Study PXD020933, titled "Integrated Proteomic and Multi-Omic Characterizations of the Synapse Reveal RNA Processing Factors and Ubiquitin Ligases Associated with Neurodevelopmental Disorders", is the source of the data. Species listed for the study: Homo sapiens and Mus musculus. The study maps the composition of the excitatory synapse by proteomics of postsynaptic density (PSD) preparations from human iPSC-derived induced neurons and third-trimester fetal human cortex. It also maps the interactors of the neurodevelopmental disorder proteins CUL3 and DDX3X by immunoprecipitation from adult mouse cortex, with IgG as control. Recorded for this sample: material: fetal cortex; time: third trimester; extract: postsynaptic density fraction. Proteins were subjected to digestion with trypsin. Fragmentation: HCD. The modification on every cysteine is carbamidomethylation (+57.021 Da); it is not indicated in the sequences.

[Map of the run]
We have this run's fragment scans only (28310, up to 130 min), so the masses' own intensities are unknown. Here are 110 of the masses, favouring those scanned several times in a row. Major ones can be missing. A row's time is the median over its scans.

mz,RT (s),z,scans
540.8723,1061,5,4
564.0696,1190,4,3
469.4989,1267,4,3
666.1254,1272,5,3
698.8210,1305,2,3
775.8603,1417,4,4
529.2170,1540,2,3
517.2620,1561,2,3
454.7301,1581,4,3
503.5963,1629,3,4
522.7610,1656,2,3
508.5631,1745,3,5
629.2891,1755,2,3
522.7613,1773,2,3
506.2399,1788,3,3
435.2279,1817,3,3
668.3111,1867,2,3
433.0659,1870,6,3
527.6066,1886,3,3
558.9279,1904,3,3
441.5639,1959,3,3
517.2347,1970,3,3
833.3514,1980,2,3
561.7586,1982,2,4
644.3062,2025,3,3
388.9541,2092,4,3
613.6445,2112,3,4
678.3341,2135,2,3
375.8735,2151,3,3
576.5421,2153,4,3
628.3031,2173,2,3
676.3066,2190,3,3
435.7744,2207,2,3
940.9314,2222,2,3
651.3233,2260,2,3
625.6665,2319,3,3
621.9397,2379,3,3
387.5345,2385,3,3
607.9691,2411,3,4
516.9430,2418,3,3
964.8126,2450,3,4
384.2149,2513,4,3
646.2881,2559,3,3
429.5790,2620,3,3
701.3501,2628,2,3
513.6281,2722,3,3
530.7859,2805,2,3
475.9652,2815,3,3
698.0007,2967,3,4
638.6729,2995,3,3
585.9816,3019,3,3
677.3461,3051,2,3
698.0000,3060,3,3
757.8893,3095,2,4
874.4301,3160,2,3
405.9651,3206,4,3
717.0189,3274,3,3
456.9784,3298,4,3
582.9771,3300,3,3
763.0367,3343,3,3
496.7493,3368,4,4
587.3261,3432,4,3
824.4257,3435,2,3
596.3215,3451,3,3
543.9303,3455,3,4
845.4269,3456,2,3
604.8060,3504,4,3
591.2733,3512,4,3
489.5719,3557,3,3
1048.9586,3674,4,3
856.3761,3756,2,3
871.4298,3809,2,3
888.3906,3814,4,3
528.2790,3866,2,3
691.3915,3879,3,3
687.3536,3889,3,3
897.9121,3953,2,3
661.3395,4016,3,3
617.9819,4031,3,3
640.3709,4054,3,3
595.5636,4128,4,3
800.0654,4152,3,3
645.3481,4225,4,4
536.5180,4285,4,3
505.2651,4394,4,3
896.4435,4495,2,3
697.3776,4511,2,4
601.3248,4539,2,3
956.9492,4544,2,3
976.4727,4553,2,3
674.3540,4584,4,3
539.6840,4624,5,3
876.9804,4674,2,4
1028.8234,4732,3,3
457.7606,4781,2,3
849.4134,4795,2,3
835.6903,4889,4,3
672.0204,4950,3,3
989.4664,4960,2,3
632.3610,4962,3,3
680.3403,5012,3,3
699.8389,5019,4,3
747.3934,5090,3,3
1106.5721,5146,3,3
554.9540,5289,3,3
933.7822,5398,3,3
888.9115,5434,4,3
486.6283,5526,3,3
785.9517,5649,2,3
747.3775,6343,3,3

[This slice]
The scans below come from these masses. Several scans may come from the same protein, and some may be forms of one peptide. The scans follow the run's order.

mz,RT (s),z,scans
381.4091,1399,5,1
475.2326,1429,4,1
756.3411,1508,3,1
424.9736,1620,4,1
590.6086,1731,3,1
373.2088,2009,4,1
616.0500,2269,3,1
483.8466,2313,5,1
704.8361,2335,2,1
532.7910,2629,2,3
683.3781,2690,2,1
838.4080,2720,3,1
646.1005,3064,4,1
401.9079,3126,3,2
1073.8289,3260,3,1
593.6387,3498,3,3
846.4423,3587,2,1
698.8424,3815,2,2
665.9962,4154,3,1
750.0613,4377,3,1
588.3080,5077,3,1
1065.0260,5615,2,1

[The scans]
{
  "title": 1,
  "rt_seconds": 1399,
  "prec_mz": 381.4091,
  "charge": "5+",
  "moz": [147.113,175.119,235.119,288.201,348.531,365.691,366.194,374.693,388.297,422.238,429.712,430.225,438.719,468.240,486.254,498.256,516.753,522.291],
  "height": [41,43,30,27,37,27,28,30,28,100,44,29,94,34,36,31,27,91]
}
Interpreted peaks:
y1 +K 147.113
y6++ 365.691
y7++ +I 422.238
b6++ 374.693
b7++ +Q 438.719
b11+++ 430.225
b7-H2O++ 429.712
b8-H2O++ 486.254
internal-PH 235.119
Candidate: ERVEPHQLAIDRPSQK
Conf.: 0.90

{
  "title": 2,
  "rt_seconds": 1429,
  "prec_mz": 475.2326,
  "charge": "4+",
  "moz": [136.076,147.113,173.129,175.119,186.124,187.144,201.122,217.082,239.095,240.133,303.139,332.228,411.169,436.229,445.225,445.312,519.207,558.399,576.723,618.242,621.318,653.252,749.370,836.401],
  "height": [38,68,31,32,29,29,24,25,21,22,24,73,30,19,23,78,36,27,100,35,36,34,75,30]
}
Interpreted peaks:
y1 +K 147.113
y3 +GK 332.228
y4 +L 445.312
y5 +L 558.399
b4 445.225
b5++ +C 303.139
b7++ +TD 411.169
b9++ +TD 519.207
b10++ +D 576.723
b11-H2O++ 618.242
internal-SL-CO 173.129
internal-GK 186.124
internal-SL 201.122
internal-TD 217.082
Candidate: HLGHCTDTDDTSLLGKK
Conf.: 0.99

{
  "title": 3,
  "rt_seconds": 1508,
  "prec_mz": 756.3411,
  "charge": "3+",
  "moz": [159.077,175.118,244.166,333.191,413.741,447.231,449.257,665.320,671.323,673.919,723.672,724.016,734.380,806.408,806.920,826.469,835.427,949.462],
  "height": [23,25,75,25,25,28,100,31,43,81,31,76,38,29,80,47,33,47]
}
Interpreted peaks: no assignments
Candidate: unidentified

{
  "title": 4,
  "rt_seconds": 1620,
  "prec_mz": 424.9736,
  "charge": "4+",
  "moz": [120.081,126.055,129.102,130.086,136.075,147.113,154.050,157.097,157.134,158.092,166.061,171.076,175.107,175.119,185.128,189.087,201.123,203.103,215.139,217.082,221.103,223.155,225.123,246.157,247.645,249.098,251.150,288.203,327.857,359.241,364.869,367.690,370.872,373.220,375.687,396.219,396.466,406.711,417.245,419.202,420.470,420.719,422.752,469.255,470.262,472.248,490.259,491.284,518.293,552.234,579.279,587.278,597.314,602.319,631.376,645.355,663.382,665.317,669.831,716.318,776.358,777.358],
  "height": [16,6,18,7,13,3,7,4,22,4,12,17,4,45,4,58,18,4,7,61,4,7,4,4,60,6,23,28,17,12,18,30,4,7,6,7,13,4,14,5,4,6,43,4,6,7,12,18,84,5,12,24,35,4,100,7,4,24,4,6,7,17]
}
Interpreted peaks:
y1 +R 175.119
y2 +A 246.157
y3 +L 359.241
y6++ +RTE 373.220
y7++ +V 422.752
y8++ +H 491.284
y8+++ 327.857
y9+++ +E 370.872
y12+++ +RSD 490.259
y13++++ +L 396.219
b4 472.248
b5 +D 587.278
b6 +E 716.318
y1-NH3 158.092
a2 201.123
parent-H2O++++ 420.470
parent-NH3++++ 420.719
y13++++ 13C 396.466
Candidate: DLRSDEHVRTELAR
Conf.: 0.99

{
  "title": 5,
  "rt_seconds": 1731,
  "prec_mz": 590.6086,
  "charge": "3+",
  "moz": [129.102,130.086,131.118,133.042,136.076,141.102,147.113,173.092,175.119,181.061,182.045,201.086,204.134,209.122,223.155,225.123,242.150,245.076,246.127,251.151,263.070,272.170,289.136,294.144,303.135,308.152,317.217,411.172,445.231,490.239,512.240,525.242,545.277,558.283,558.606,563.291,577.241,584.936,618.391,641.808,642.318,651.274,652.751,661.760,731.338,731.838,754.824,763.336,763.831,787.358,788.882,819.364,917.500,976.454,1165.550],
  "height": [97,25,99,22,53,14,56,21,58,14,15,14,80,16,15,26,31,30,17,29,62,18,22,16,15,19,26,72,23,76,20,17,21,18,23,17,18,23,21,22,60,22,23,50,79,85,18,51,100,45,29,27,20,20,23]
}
Against scan 2, the neutral mass is about 128.10 Da lighter. Shared peaks include that scan's b4, b5++, b7++ and y1. Moved by the same mass: that scan's y3 to 204.134 (y2 here), y4 to 317.217 (y3 here).
Interpreted peaks:
y1 +K 147.113
y2 +G 204.134
y3 +L 317.217
y6 +TSL 618.391
y11 1165.550
y13++ +HC 731.838
b2 +HL 251.151
b4 +GH 445.231
b5++ +C 303.135
b7++ +TD 411.172
y1-H2O 129.102
y1-NH3 130.086
b12-H2O++ 661.760
a2 223.155
parent-NH3+++ 584.936
imm(C(cam)) 133.042
Candidate: HLGHCTDTDDTSLLGK
Conf.: 0.99

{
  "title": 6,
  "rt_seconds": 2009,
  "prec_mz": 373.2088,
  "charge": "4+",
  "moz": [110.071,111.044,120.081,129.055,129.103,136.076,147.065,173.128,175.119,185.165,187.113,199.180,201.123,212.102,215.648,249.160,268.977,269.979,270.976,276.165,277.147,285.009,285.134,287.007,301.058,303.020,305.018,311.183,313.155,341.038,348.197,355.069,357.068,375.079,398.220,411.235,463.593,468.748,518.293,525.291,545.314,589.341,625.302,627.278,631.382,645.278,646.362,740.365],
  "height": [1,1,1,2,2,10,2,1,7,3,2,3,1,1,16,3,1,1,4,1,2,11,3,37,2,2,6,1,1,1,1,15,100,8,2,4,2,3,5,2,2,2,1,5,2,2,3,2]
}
Interpreted peaks:
y1 +R 175.119
y3++ +VR 215.648
y4 +D 545.314
y6++ +LY 411.235
y7++ +D 468.748
y8++ +I 525.291
y9++ +K 589.341
y10++ +N 646.362
y11+++ +P 463.593
imm(Y) 136.076
Candidate: TPNKIDLYDVRR
Conf.: 0.99

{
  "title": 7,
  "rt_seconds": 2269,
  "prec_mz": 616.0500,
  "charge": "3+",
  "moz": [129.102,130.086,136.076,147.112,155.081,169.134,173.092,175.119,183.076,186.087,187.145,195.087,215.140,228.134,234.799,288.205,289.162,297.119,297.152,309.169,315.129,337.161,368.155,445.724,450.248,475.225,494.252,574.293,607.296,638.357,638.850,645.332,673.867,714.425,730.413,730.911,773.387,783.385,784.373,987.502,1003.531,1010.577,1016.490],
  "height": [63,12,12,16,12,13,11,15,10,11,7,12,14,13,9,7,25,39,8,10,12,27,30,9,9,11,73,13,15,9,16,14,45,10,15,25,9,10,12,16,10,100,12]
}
Interpreted peaks: no assignments
Candidate: unassigned

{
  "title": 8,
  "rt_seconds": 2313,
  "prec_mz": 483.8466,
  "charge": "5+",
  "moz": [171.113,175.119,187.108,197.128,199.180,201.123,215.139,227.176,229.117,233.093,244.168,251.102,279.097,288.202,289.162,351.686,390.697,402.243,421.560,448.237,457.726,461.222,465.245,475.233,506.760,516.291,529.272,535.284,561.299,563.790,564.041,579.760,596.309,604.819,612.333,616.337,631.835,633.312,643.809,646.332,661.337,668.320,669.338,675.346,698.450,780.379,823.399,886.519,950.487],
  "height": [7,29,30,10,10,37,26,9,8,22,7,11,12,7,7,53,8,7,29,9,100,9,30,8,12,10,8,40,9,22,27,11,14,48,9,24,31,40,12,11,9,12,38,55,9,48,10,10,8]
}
Interpreted peaks:
y1 +R 175.119
y6++ 351.686
y8++ +PD 457.726
y10++ +ED 579.760
y11++ +K 643.809
y17+++ 646.332
y18+++ +S 675.346
b2 +YD 279.097
a2 251.102
Candidate: YDLSGRPLNIKEDPDGENARR
Conf.: 0.90

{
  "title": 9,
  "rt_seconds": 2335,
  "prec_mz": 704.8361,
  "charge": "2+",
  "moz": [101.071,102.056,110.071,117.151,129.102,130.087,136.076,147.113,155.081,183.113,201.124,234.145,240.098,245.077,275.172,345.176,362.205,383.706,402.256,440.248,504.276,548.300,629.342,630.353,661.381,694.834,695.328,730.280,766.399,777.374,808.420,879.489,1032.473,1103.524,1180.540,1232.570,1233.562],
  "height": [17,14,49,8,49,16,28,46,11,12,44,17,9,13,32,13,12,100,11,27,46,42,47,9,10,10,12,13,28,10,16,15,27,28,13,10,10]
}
Interpreted peaks:
y1 +K 147.113
y2 +S 234.145
y3 +Q 362.205
y5 +SV 548.300
y6 +L 661.381
y7 +M[+15.9949] 808.420
y10 +DEQ 1180.540
y1-H2O 129.102
y1-NH3 130.087
y3-NH3 345.176
b6-H2O 730.280
a1 102.056
a2 201.124
imm(Q) 101.071
Candidate: EVDEQM[+15.9949]LSVQSK
Conf.: 0.99

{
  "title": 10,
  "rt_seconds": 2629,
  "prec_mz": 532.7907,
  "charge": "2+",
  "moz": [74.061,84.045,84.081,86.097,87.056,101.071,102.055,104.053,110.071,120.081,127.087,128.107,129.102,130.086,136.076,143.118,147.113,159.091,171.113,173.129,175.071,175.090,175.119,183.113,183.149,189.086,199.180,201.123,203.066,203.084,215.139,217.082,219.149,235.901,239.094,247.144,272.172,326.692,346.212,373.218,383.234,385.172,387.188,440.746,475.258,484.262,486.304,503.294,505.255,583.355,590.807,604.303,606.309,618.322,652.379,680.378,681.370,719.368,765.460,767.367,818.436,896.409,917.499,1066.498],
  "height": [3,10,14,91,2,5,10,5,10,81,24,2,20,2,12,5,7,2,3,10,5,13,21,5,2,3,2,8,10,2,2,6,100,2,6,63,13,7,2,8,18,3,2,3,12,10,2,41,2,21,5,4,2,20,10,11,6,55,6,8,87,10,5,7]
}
Interpreted peaks:
y1 +R 175.119
y5 503.294
y6 +D 618.322
y7 +T 719.368
y8 +V 818.436
y9 +V 917.499
b2 +FV 247.144
b3 +V 346.212
a2 219.149
internal-GI-CO 143.118
internal-GI 171.113
internal-VT-CO 173.129
internal-VT-H2O 183.113
internal-TD-CO 189.086
internal-VT 201.123
internal-IT 215.139
internal-TD 217.082
imm(T) 74.061
imm(L/I) 86.097
imm(F) 120.081
Candidate: FVVTDGGITR
Conf.: 0.99

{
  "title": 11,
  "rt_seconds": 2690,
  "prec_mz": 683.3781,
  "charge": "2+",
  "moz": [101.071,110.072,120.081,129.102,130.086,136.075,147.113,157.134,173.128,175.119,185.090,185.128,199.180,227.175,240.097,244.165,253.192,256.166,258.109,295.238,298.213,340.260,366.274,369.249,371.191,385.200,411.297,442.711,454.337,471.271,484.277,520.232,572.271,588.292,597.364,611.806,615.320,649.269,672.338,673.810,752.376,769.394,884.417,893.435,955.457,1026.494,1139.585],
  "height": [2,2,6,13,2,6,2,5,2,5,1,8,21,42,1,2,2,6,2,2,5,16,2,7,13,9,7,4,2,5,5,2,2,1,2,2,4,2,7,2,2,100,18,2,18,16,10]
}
Interpreted peaks:
y1 +R 175.119
y4 +PAQ 471.271
y6 +GS 615.320
y7 +G 672.338
y8 +P 769.394
y8++ 385.200
y9 +D 884.417
y9++ 442.711
y10 +A 955.457
y11 +A 1026.494
y12 +L 1139.585
b2 +LL 227.175
b3 +L 340.260
b4 +A 411.297
b6 +AD 597.364
y8-NH3 752.376
a2 199.180
internal-LA-CO 157.134
internal-SP 185.090
internal-LA 185.128
internal-LAA 256.166
internal-AAD 258.109
internal-LLA 298.213
internal-LLAA 369.249
internal-LAAD 371.191
imm(Q) 101.071
Candidate: LLLAADPGGSPAQR
Conf.: 0.99

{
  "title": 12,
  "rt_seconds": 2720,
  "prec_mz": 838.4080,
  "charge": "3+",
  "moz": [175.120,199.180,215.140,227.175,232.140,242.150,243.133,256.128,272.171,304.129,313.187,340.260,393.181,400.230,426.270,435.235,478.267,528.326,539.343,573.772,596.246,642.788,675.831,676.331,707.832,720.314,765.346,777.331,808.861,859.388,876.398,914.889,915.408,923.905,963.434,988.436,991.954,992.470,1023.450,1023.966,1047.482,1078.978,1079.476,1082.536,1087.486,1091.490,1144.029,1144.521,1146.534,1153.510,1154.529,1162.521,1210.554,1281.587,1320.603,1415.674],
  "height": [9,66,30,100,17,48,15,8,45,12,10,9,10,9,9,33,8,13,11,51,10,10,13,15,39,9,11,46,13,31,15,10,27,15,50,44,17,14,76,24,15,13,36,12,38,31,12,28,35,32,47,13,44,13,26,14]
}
Interpreted peaks:
y1 +R 175.120
y2 +P 272.171
y3 +Q 400.230
y4 +K 528.326
y9 1146.534
y9++ 573.772
y12++ +GPN 707.832
y13++ +D 765.346
y14++ +S 808.861
y15++ +T 859.388
y18++ +AEQ 1023.450
y19++ +Q 1087.486
y20++ +I 1144.029
b2 +LL 227.175
b3 +I 340.260
y12-CH4SO++ 675.831
y19-NH3++ 1078.978
b10-NH3 1082.536
a2 199.180
internal-IQ 242.150
internal-IQA 313.187
internal-LIQA 426.270
y12-CH4SO++ 13C 676.331
y20++ 13C 1144.521
Candidate: LLIQAEQTSDGPNPCDM[+15.9949]VKQPR
Conf.: 0.99

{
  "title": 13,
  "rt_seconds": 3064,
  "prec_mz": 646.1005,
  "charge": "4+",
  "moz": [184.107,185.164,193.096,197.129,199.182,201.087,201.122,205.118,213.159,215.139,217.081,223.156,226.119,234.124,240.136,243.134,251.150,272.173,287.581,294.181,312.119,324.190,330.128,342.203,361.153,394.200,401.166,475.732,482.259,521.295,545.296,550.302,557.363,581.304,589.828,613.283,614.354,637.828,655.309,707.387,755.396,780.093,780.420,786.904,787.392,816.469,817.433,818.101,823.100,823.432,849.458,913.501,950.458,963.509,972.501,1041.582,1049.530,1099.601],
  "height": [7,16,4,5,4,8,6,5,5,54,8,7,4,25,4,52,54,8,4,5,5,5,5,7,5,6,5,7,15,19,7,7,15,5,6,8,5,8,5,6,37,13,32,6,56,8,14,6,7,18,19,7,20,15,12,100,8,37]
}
Interpreted peaks:
y5 557.363
y11 1099.601
y11++ 550.302
y12++ +K 614.354
y17++ 849.458
y18++ +K 913.501
y23+++ 780.420
y24+++ +E 823.432
b2 +IE 243.134
y15-H2O++ 755.396
a2 215.139
internal-EAE-H2O 312.119
internal-EAE 330.128
internal-AEEA 401.166
Candidate: IEAEEAIKGLN[+0.9840]GQKPSGATEPITVK
Conf.: 0.70
Not ruled out: IEAEEAIKGLNGQ[+0.9840]KPSGATEPITVK (0.20)
Localization is not certain.

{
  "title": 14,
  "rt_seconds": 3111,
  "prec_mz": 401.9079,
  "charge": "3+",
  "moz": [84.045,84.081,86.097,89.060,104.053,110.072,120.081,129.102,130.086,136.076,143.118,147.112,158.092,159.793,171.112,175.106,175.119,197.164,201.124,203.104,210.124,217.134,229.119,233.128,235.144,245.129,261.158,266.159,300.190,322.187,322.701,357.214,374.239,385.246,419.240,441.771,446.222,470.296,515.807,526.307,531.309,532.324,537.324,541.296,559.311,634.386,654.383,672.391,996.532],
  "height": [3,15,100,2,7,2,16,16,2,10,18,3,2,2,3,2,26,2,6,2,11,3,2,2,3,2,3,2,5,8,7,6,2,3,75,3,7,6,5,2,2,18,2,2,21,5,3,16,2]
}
Interpreted peaks:
y1 +R 175.119
y2 +F 322.187
y3 +P 419.240
y3++ 210.124
y4 +L 532.324
b2 +TT 203.104
b4 +KD 446.222
b5 +I 559.311
b6 +I 672.391
b8++ +LP 441.771
y1-NH3 158.092
b5-H2O 541.296
b6-H2O 654.383
a2 175.106
internal-DI-CO 201.124
internal-PF-CO 217.134
internal-DI 229.119
internal-PF 245.129
internal-KDI 357.214
internal-KDII 470.296
imm(K-NH3) 84.081
imm(L/I) 86.097
imm(F) 120.081
Candidate: TTKDIILPFR
Conf.: 0.99

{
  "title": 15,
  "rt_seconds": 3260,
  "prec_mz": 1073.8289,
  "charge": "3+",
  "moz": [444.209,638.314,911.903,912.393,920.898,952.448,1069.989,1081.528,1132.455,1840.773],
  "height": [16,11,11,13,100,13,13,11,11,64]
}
Interpreted peaks:
y10 952.448
y18 1840.773
y18++ 920.898
b4 444.209
b10 1081.528
y18-H2O++ 911.903
y18-NH3++ 912.393
internal-PTVEPN 638.314
Candidate: NVETPTVEPNPSIPTSGECQEGTSSSGSLEK via the M+1 peak
Conf.: 0.60
Not ruled out: none of these (0.40)

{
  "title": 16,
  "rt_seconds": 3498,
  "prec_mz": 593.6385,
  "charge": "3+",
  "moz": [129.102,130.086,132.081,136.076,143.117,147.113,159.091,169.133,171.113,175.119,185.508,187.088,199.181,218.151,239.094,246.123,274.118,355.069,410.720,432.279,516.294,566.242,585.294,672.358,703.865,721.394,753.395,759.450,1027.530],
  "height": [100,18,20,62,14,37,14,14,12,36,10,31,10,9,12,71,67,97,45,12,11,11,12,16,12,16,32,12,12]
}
Interpreted peaks:
y1 +K 147.113
y2 +A 218.151
y4 +TL 432.279
y7 +DLV 759.450
y12++ 703.865
y13++ +V 753.395
b2 +SW 274.118
y1-H2O 129.102
y1-NH3 130.086
y13-CH4SO++ 721.394
a2 246.123
imm(W) 159.091
Candidate: SWVDKM[+15.9949]QEDLVTLAK
Conf.: 0.90

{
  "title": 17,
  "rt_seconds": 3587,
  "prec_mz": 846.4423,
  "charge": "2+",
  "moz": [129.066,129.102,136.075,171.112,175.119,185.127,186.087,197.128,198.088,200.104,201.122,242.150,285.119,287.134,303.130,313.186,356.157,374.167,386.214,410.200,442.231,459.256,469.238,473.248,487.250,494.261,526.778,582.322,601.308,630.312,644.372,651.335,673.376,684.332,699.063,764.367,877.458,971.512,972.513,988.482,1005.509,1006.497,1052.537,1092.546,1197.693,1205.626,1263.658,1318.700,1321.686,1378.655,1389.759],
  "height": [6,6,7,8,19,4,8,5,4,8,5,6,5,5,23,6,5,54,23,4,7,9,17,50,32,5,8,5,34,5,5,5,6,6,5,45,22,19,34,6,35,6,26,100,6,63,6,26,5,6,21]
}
Interpreted peaks:
y1 +R 175.119
y3 +PN 386.214
y4 +S 473.248
y5 +Q 601.308
y6 +Y 764.367
y7 +L 877.458
y8 +Q 1005.509
y9 +S 1092.546
y10 +L 1205.626
y11 +L 1318.700
y12 +A 1389.759
b3 +SSQ 303.130
b4 +A 374.167
b5 +L 487.250
y8-NH3 988.482
b3-H2O 285.119
b4-H2O 356.157
b5-H2O 469.238
b6-H2O 582.322
a5 459.256
internal-AL 185.127
internal-QA 200.104
internal-LS 201.122
internal-SQA 287.134
imm(Y) 136.075
Candidate: SSQALLSQLYQSPNR
Conf.: 0.99
Probable co-eluting peptide: IGAADYQPTEQDILR/2 at m/z 845.43, with b2 171.112, b3 242.150, b4 313.186, y5 644.372, y8 971.512

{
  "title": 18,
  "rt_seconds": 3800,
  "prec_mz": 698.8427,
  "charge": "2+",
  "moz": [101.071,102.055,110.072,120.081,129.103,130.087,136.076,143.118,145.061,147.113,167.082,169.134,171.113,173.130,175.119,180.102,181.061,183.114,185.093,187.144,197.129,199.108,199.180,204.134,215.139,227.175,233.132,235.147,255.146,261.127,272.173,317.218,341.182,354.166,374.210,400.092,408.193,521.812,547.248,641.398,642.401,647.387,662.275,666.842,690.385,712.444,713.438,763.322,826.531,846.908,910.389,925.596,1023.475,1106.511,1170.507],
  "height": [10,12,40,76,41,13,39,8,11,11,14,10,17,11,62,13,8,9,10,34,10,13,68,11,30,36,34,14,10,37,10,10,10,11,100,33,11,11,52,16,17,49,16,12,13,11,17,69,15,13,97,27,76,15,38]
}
Interpreted peaks:
y1 +R 175.119
y5 547.248
y6 +D 662.275
y7 +T 763.322
y8 +F 910.389
y9 +L 1023.475
y10 +M[+15.9949] 1170.507
b2 +II 227.175
b3 +M[+15.9949] 374.210
y10-CH4SO 1106.511
a2 199.180
parent-CH4SO++ 666.842
internal-IM[+15.9949]-CO 233.132
internal-IM[+15.9949] 261.127
internal-M[+15.9949]LF 408.193
imm(E) 102.055
imm(F) 120.081
Candidate: IIM[+15.9949]LFTDGGEER
Conf.: 0.99

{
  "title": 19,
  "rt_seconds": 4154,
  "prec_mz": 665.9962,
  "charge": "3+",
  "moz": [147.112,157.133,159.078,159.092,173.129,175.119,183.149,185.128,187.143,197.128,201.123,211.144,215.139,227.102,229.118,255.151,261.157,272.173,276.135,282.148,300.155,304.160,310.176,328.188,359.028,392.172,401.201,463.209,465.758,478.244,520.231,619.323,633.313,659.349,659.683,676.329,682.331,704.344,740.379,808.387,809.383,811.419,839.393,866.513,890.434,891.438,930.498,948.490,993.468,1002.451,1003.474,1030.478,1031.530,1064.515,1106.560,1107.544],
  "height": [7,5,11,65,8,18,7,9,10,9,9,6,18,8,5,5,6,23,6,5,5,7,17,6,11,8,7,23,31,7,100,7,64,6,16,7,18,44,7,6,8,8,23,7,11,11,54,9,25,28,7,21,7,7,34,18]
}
Interpreted peaks:
y1 +R 175.119
y3 +GC 392.172
y4 +A 463.209
y5 +G 520.231
y6 +L 633.313
y7 +A 704.344
y8 +W 890.434
y15++ 811.419
b2 +SA 159.078
b10 993.468
b11 +I 1106.560
b13++ +WA 682.331
y12-NH3++ 676.329
internal-AL-CO 157.133
internal-AL 185.128
internal-PV 197.128
internal-EV-CO 201.123
internal-EV 229.118
internal-PVGHEV 619.323
imm(W) 159.092
y8 13C 891.438
Candidate: SATDPVGHEVIWALGAGCR
Conf.: 0.99

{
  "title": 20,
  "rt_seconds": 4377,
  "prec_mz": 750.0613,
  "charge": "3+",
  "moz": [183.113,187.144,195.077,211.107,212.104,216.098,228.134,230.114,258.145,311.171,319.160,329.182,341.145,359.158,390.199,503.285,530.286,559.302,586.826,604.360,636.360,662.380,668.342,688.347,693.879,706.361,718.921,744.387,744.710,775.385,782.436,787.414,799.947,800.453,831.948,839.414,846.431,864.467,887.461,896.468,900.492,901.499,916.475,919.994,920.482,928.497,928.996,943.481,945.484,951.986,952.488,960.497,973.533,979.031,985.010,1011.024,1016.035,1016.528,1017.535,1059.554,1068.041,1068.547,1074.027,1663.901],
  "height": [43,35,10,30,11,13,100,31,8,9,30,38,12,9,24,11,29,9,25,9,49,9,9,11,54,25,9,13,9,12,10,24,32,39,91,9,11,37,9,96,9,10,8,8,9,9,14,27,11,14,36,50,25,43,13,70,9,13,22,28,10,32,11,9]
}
Interpreted peaks:
y3 +GDK 319.160
y4 +A 390.199
y5 +L 503.285
y8 +PM[+15.9949]V 846.431
y10 +GR 1059.554
y10++ 530.286
y11++ +L 586.826
y12++ +V 636.360
y13++ +D 693.879
y15++ +YL 831.948
y16++ +E 896.468
y17++ +Q 960.497
y18++ +T 1011.024
y19++ +N 1068.041
b2 +IN 228.134
b3 +T 329.182
y8-CH4SO 782.436
y12-CH4SO++ 604.360
y15-CH4SO++ 799.947
y16-CH4SO++ 864.467
y16-H2O++ 887.461
y17-CH4SO++ 928.497
y17-NH3++ 951.986
b2-NH3 211.107
b3-H2O 311.171
b18-H2O++ 985.010
parent-NH3+++ 744.387
internal-TQ-H2O 212.104
internal-NT 216.098
internal-TQ 230.114
internal-TQE-H2O 341.145
internal-TQE 359.158
y15-CH4SO++ 13C 800.453
y17-CH4SO++ 13C 928.996
Candidate: INTQEYLDVLGRPM[+15.9949]VLAGDK
Conf.: 0.99

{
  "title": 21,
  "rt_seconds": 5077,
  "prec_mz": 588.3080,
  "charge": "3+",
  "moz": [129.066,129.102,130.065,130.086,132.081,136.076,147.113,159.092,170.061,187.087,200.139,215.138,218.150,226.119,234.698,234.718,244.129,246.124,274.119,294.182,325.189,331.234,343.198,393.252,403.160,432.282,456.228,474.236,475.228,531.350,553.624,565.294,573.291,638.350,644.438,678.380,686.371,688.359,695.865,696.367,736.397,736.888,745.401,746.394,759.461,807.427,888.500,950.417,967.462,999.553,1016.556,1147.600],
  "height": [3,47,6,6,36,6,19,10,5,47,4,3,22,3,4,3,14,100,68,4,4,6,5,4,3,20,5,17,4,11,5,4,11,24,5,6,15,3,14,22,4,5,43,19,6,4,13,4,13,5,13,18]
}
Compared with scan 16, this peptide measures about 15.99 Da lighter. Recurring here: scan 16's b2, y1, y2, y4 and y7. Moved by the same mass, divided by the ion's charge: that scan's y12++ to 695.865, y13++ to 745.401.
Interpreted peaks:
y1 +K 147.113
y2 +A 218.150
y3 +L 331.234
y4 +T 432.282
y5 +V 531.350
y6 +L 644.438
y7 +D 759.461
y8 +E 888.500
y9 +Q 1016.556
y10 +M 1147.600
y11++ +K 638.350
y12++ +D 695.865
y13++ +V 745.401
b2 +SW 274.119
y1-H2O 129.102
y1-NH3 130.086
y2-H2O 200.139
y10-H2O++ 565.294
y13-H2O++ 736.397
y13-NH3++ 736.888
a2 246.124
internal-TL 215.138
internal-DK 244.129
internal-VDK 343.198
internal-VDKM 474.236
imm(W) 159.092
y12++ 13C 696.367
Candidate: SWVDKMQEDLVTLAK
Conf.: 0.99

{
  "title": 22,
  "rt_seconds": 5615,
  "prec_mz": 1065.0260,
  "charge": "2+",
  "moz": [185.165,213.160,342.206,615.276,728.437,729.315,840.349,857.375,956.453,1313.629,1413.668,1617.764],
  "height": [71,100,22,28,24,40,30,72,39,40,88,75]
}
Interpreted peaks:
y4 615.276
y5 +N 729.315
y6 +Q 857.375
y7 +V 956.453
y11 1413.668
y13 +GF 1617.764
b2 +VL 213.160
y6-NH3 840.349
a2 185.165
Candidate: VLLDAGFTNELVQNYW[+31.9898]SK
Conf.: 0.40
Not ruled out: none of these (0.60)

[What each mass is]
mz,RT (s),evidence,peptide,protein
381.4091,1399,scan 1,ERVEPHQLAIDRPSQK,ATAT1
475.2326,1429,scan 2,HLGHCTDTDDTSLLGKK,TMEFF1
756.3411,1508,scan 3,not assigned,-
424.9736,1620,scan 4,DLRSDEHVRTELAR,RHOB
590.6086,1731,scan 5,HLGHCTDTDDTSLLGK,TMEFF1
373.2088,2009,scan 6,TPNKIDLYDVRR,CACNA2D1
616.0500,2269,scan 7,not assigned,-
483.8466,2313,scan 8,YDLSGRPLNIKEDPDGENARR,MYEF2
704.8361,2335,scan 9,EVDEQM[+15.9949]LSVQSK,TUBB4A
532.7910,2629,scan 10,FVVTDGGITR,CACNA2D1
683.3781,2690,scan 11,LLLAADPGGSPAQR,ATAT1
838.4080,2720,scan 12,LLIQAEQTSDGPNPCDM[+15.9949]VKQPR,CACNA2D1
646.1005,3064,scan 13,IEAEEAIKGLN[+0.9840]GQKPSGATEPITVK (site uncertain),ELAVL4
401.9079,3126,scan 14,TTKDIILPFR,AP2M1
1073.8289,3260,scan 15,NVETPTVEPNPSIPTSGECQEGTSSSGSLEK via the M+1 peak (uncertain),"ANK3, if the peptide is right"
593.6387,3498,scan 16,SWVDKM[+15.9949]QEDLVTLAK,CACNA2D1
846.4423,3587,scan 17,SSQALLSQLYQSPNR,ELAVL4
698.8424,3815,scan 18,IIM[+15.9949]LFTDGGEER,CACNA2D1
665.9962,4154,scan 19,SATDPVGHEVIWALGAGCR,FBXO41
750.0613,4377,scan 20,INTQEYLDVLGRPM[+15.9949]VLAGDK,CACNA2D1
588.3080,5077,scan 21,SWVDKMQEDLVTLAK,CACNA2D1
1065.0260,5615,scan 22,VLLDAGFTNELVQNYW[+31.9898]SK (only a guess),"CACNA2D1, if the peptide is right"

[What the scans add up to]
- Scans 1 and 11: 2 peptides of Alpha-tubulin N-acetyltransferase 1 (ATAT1, Q5SQI0). These scans cover residues 147-162 and 306-319 of its 421 residues.
- Scans 2 and 5: 2 peptides of Tomoregulin-1 (TMEFF1, Q8IYR6). These scans cover residues 231-247 of its 380 residues.
- Scans 6, 10, 12, 16, 18, 20 and 21: 6 peptides of Voltage-dependent calcium channel subunit alpha-2/delta-1 (CACNA2D1, P54289). These scans cover residues 35-49, 229-240, 357-368, 421-440, 733-742 and 1030-1051 of its 1103 residues. Scan 22 may belong here too.
- Scans 13 and 17: 2 peptides of ELAV-like protein 4 (ELAVL4, P26378). These scans cover residues 189-213 and 222-236 of its 385 residues.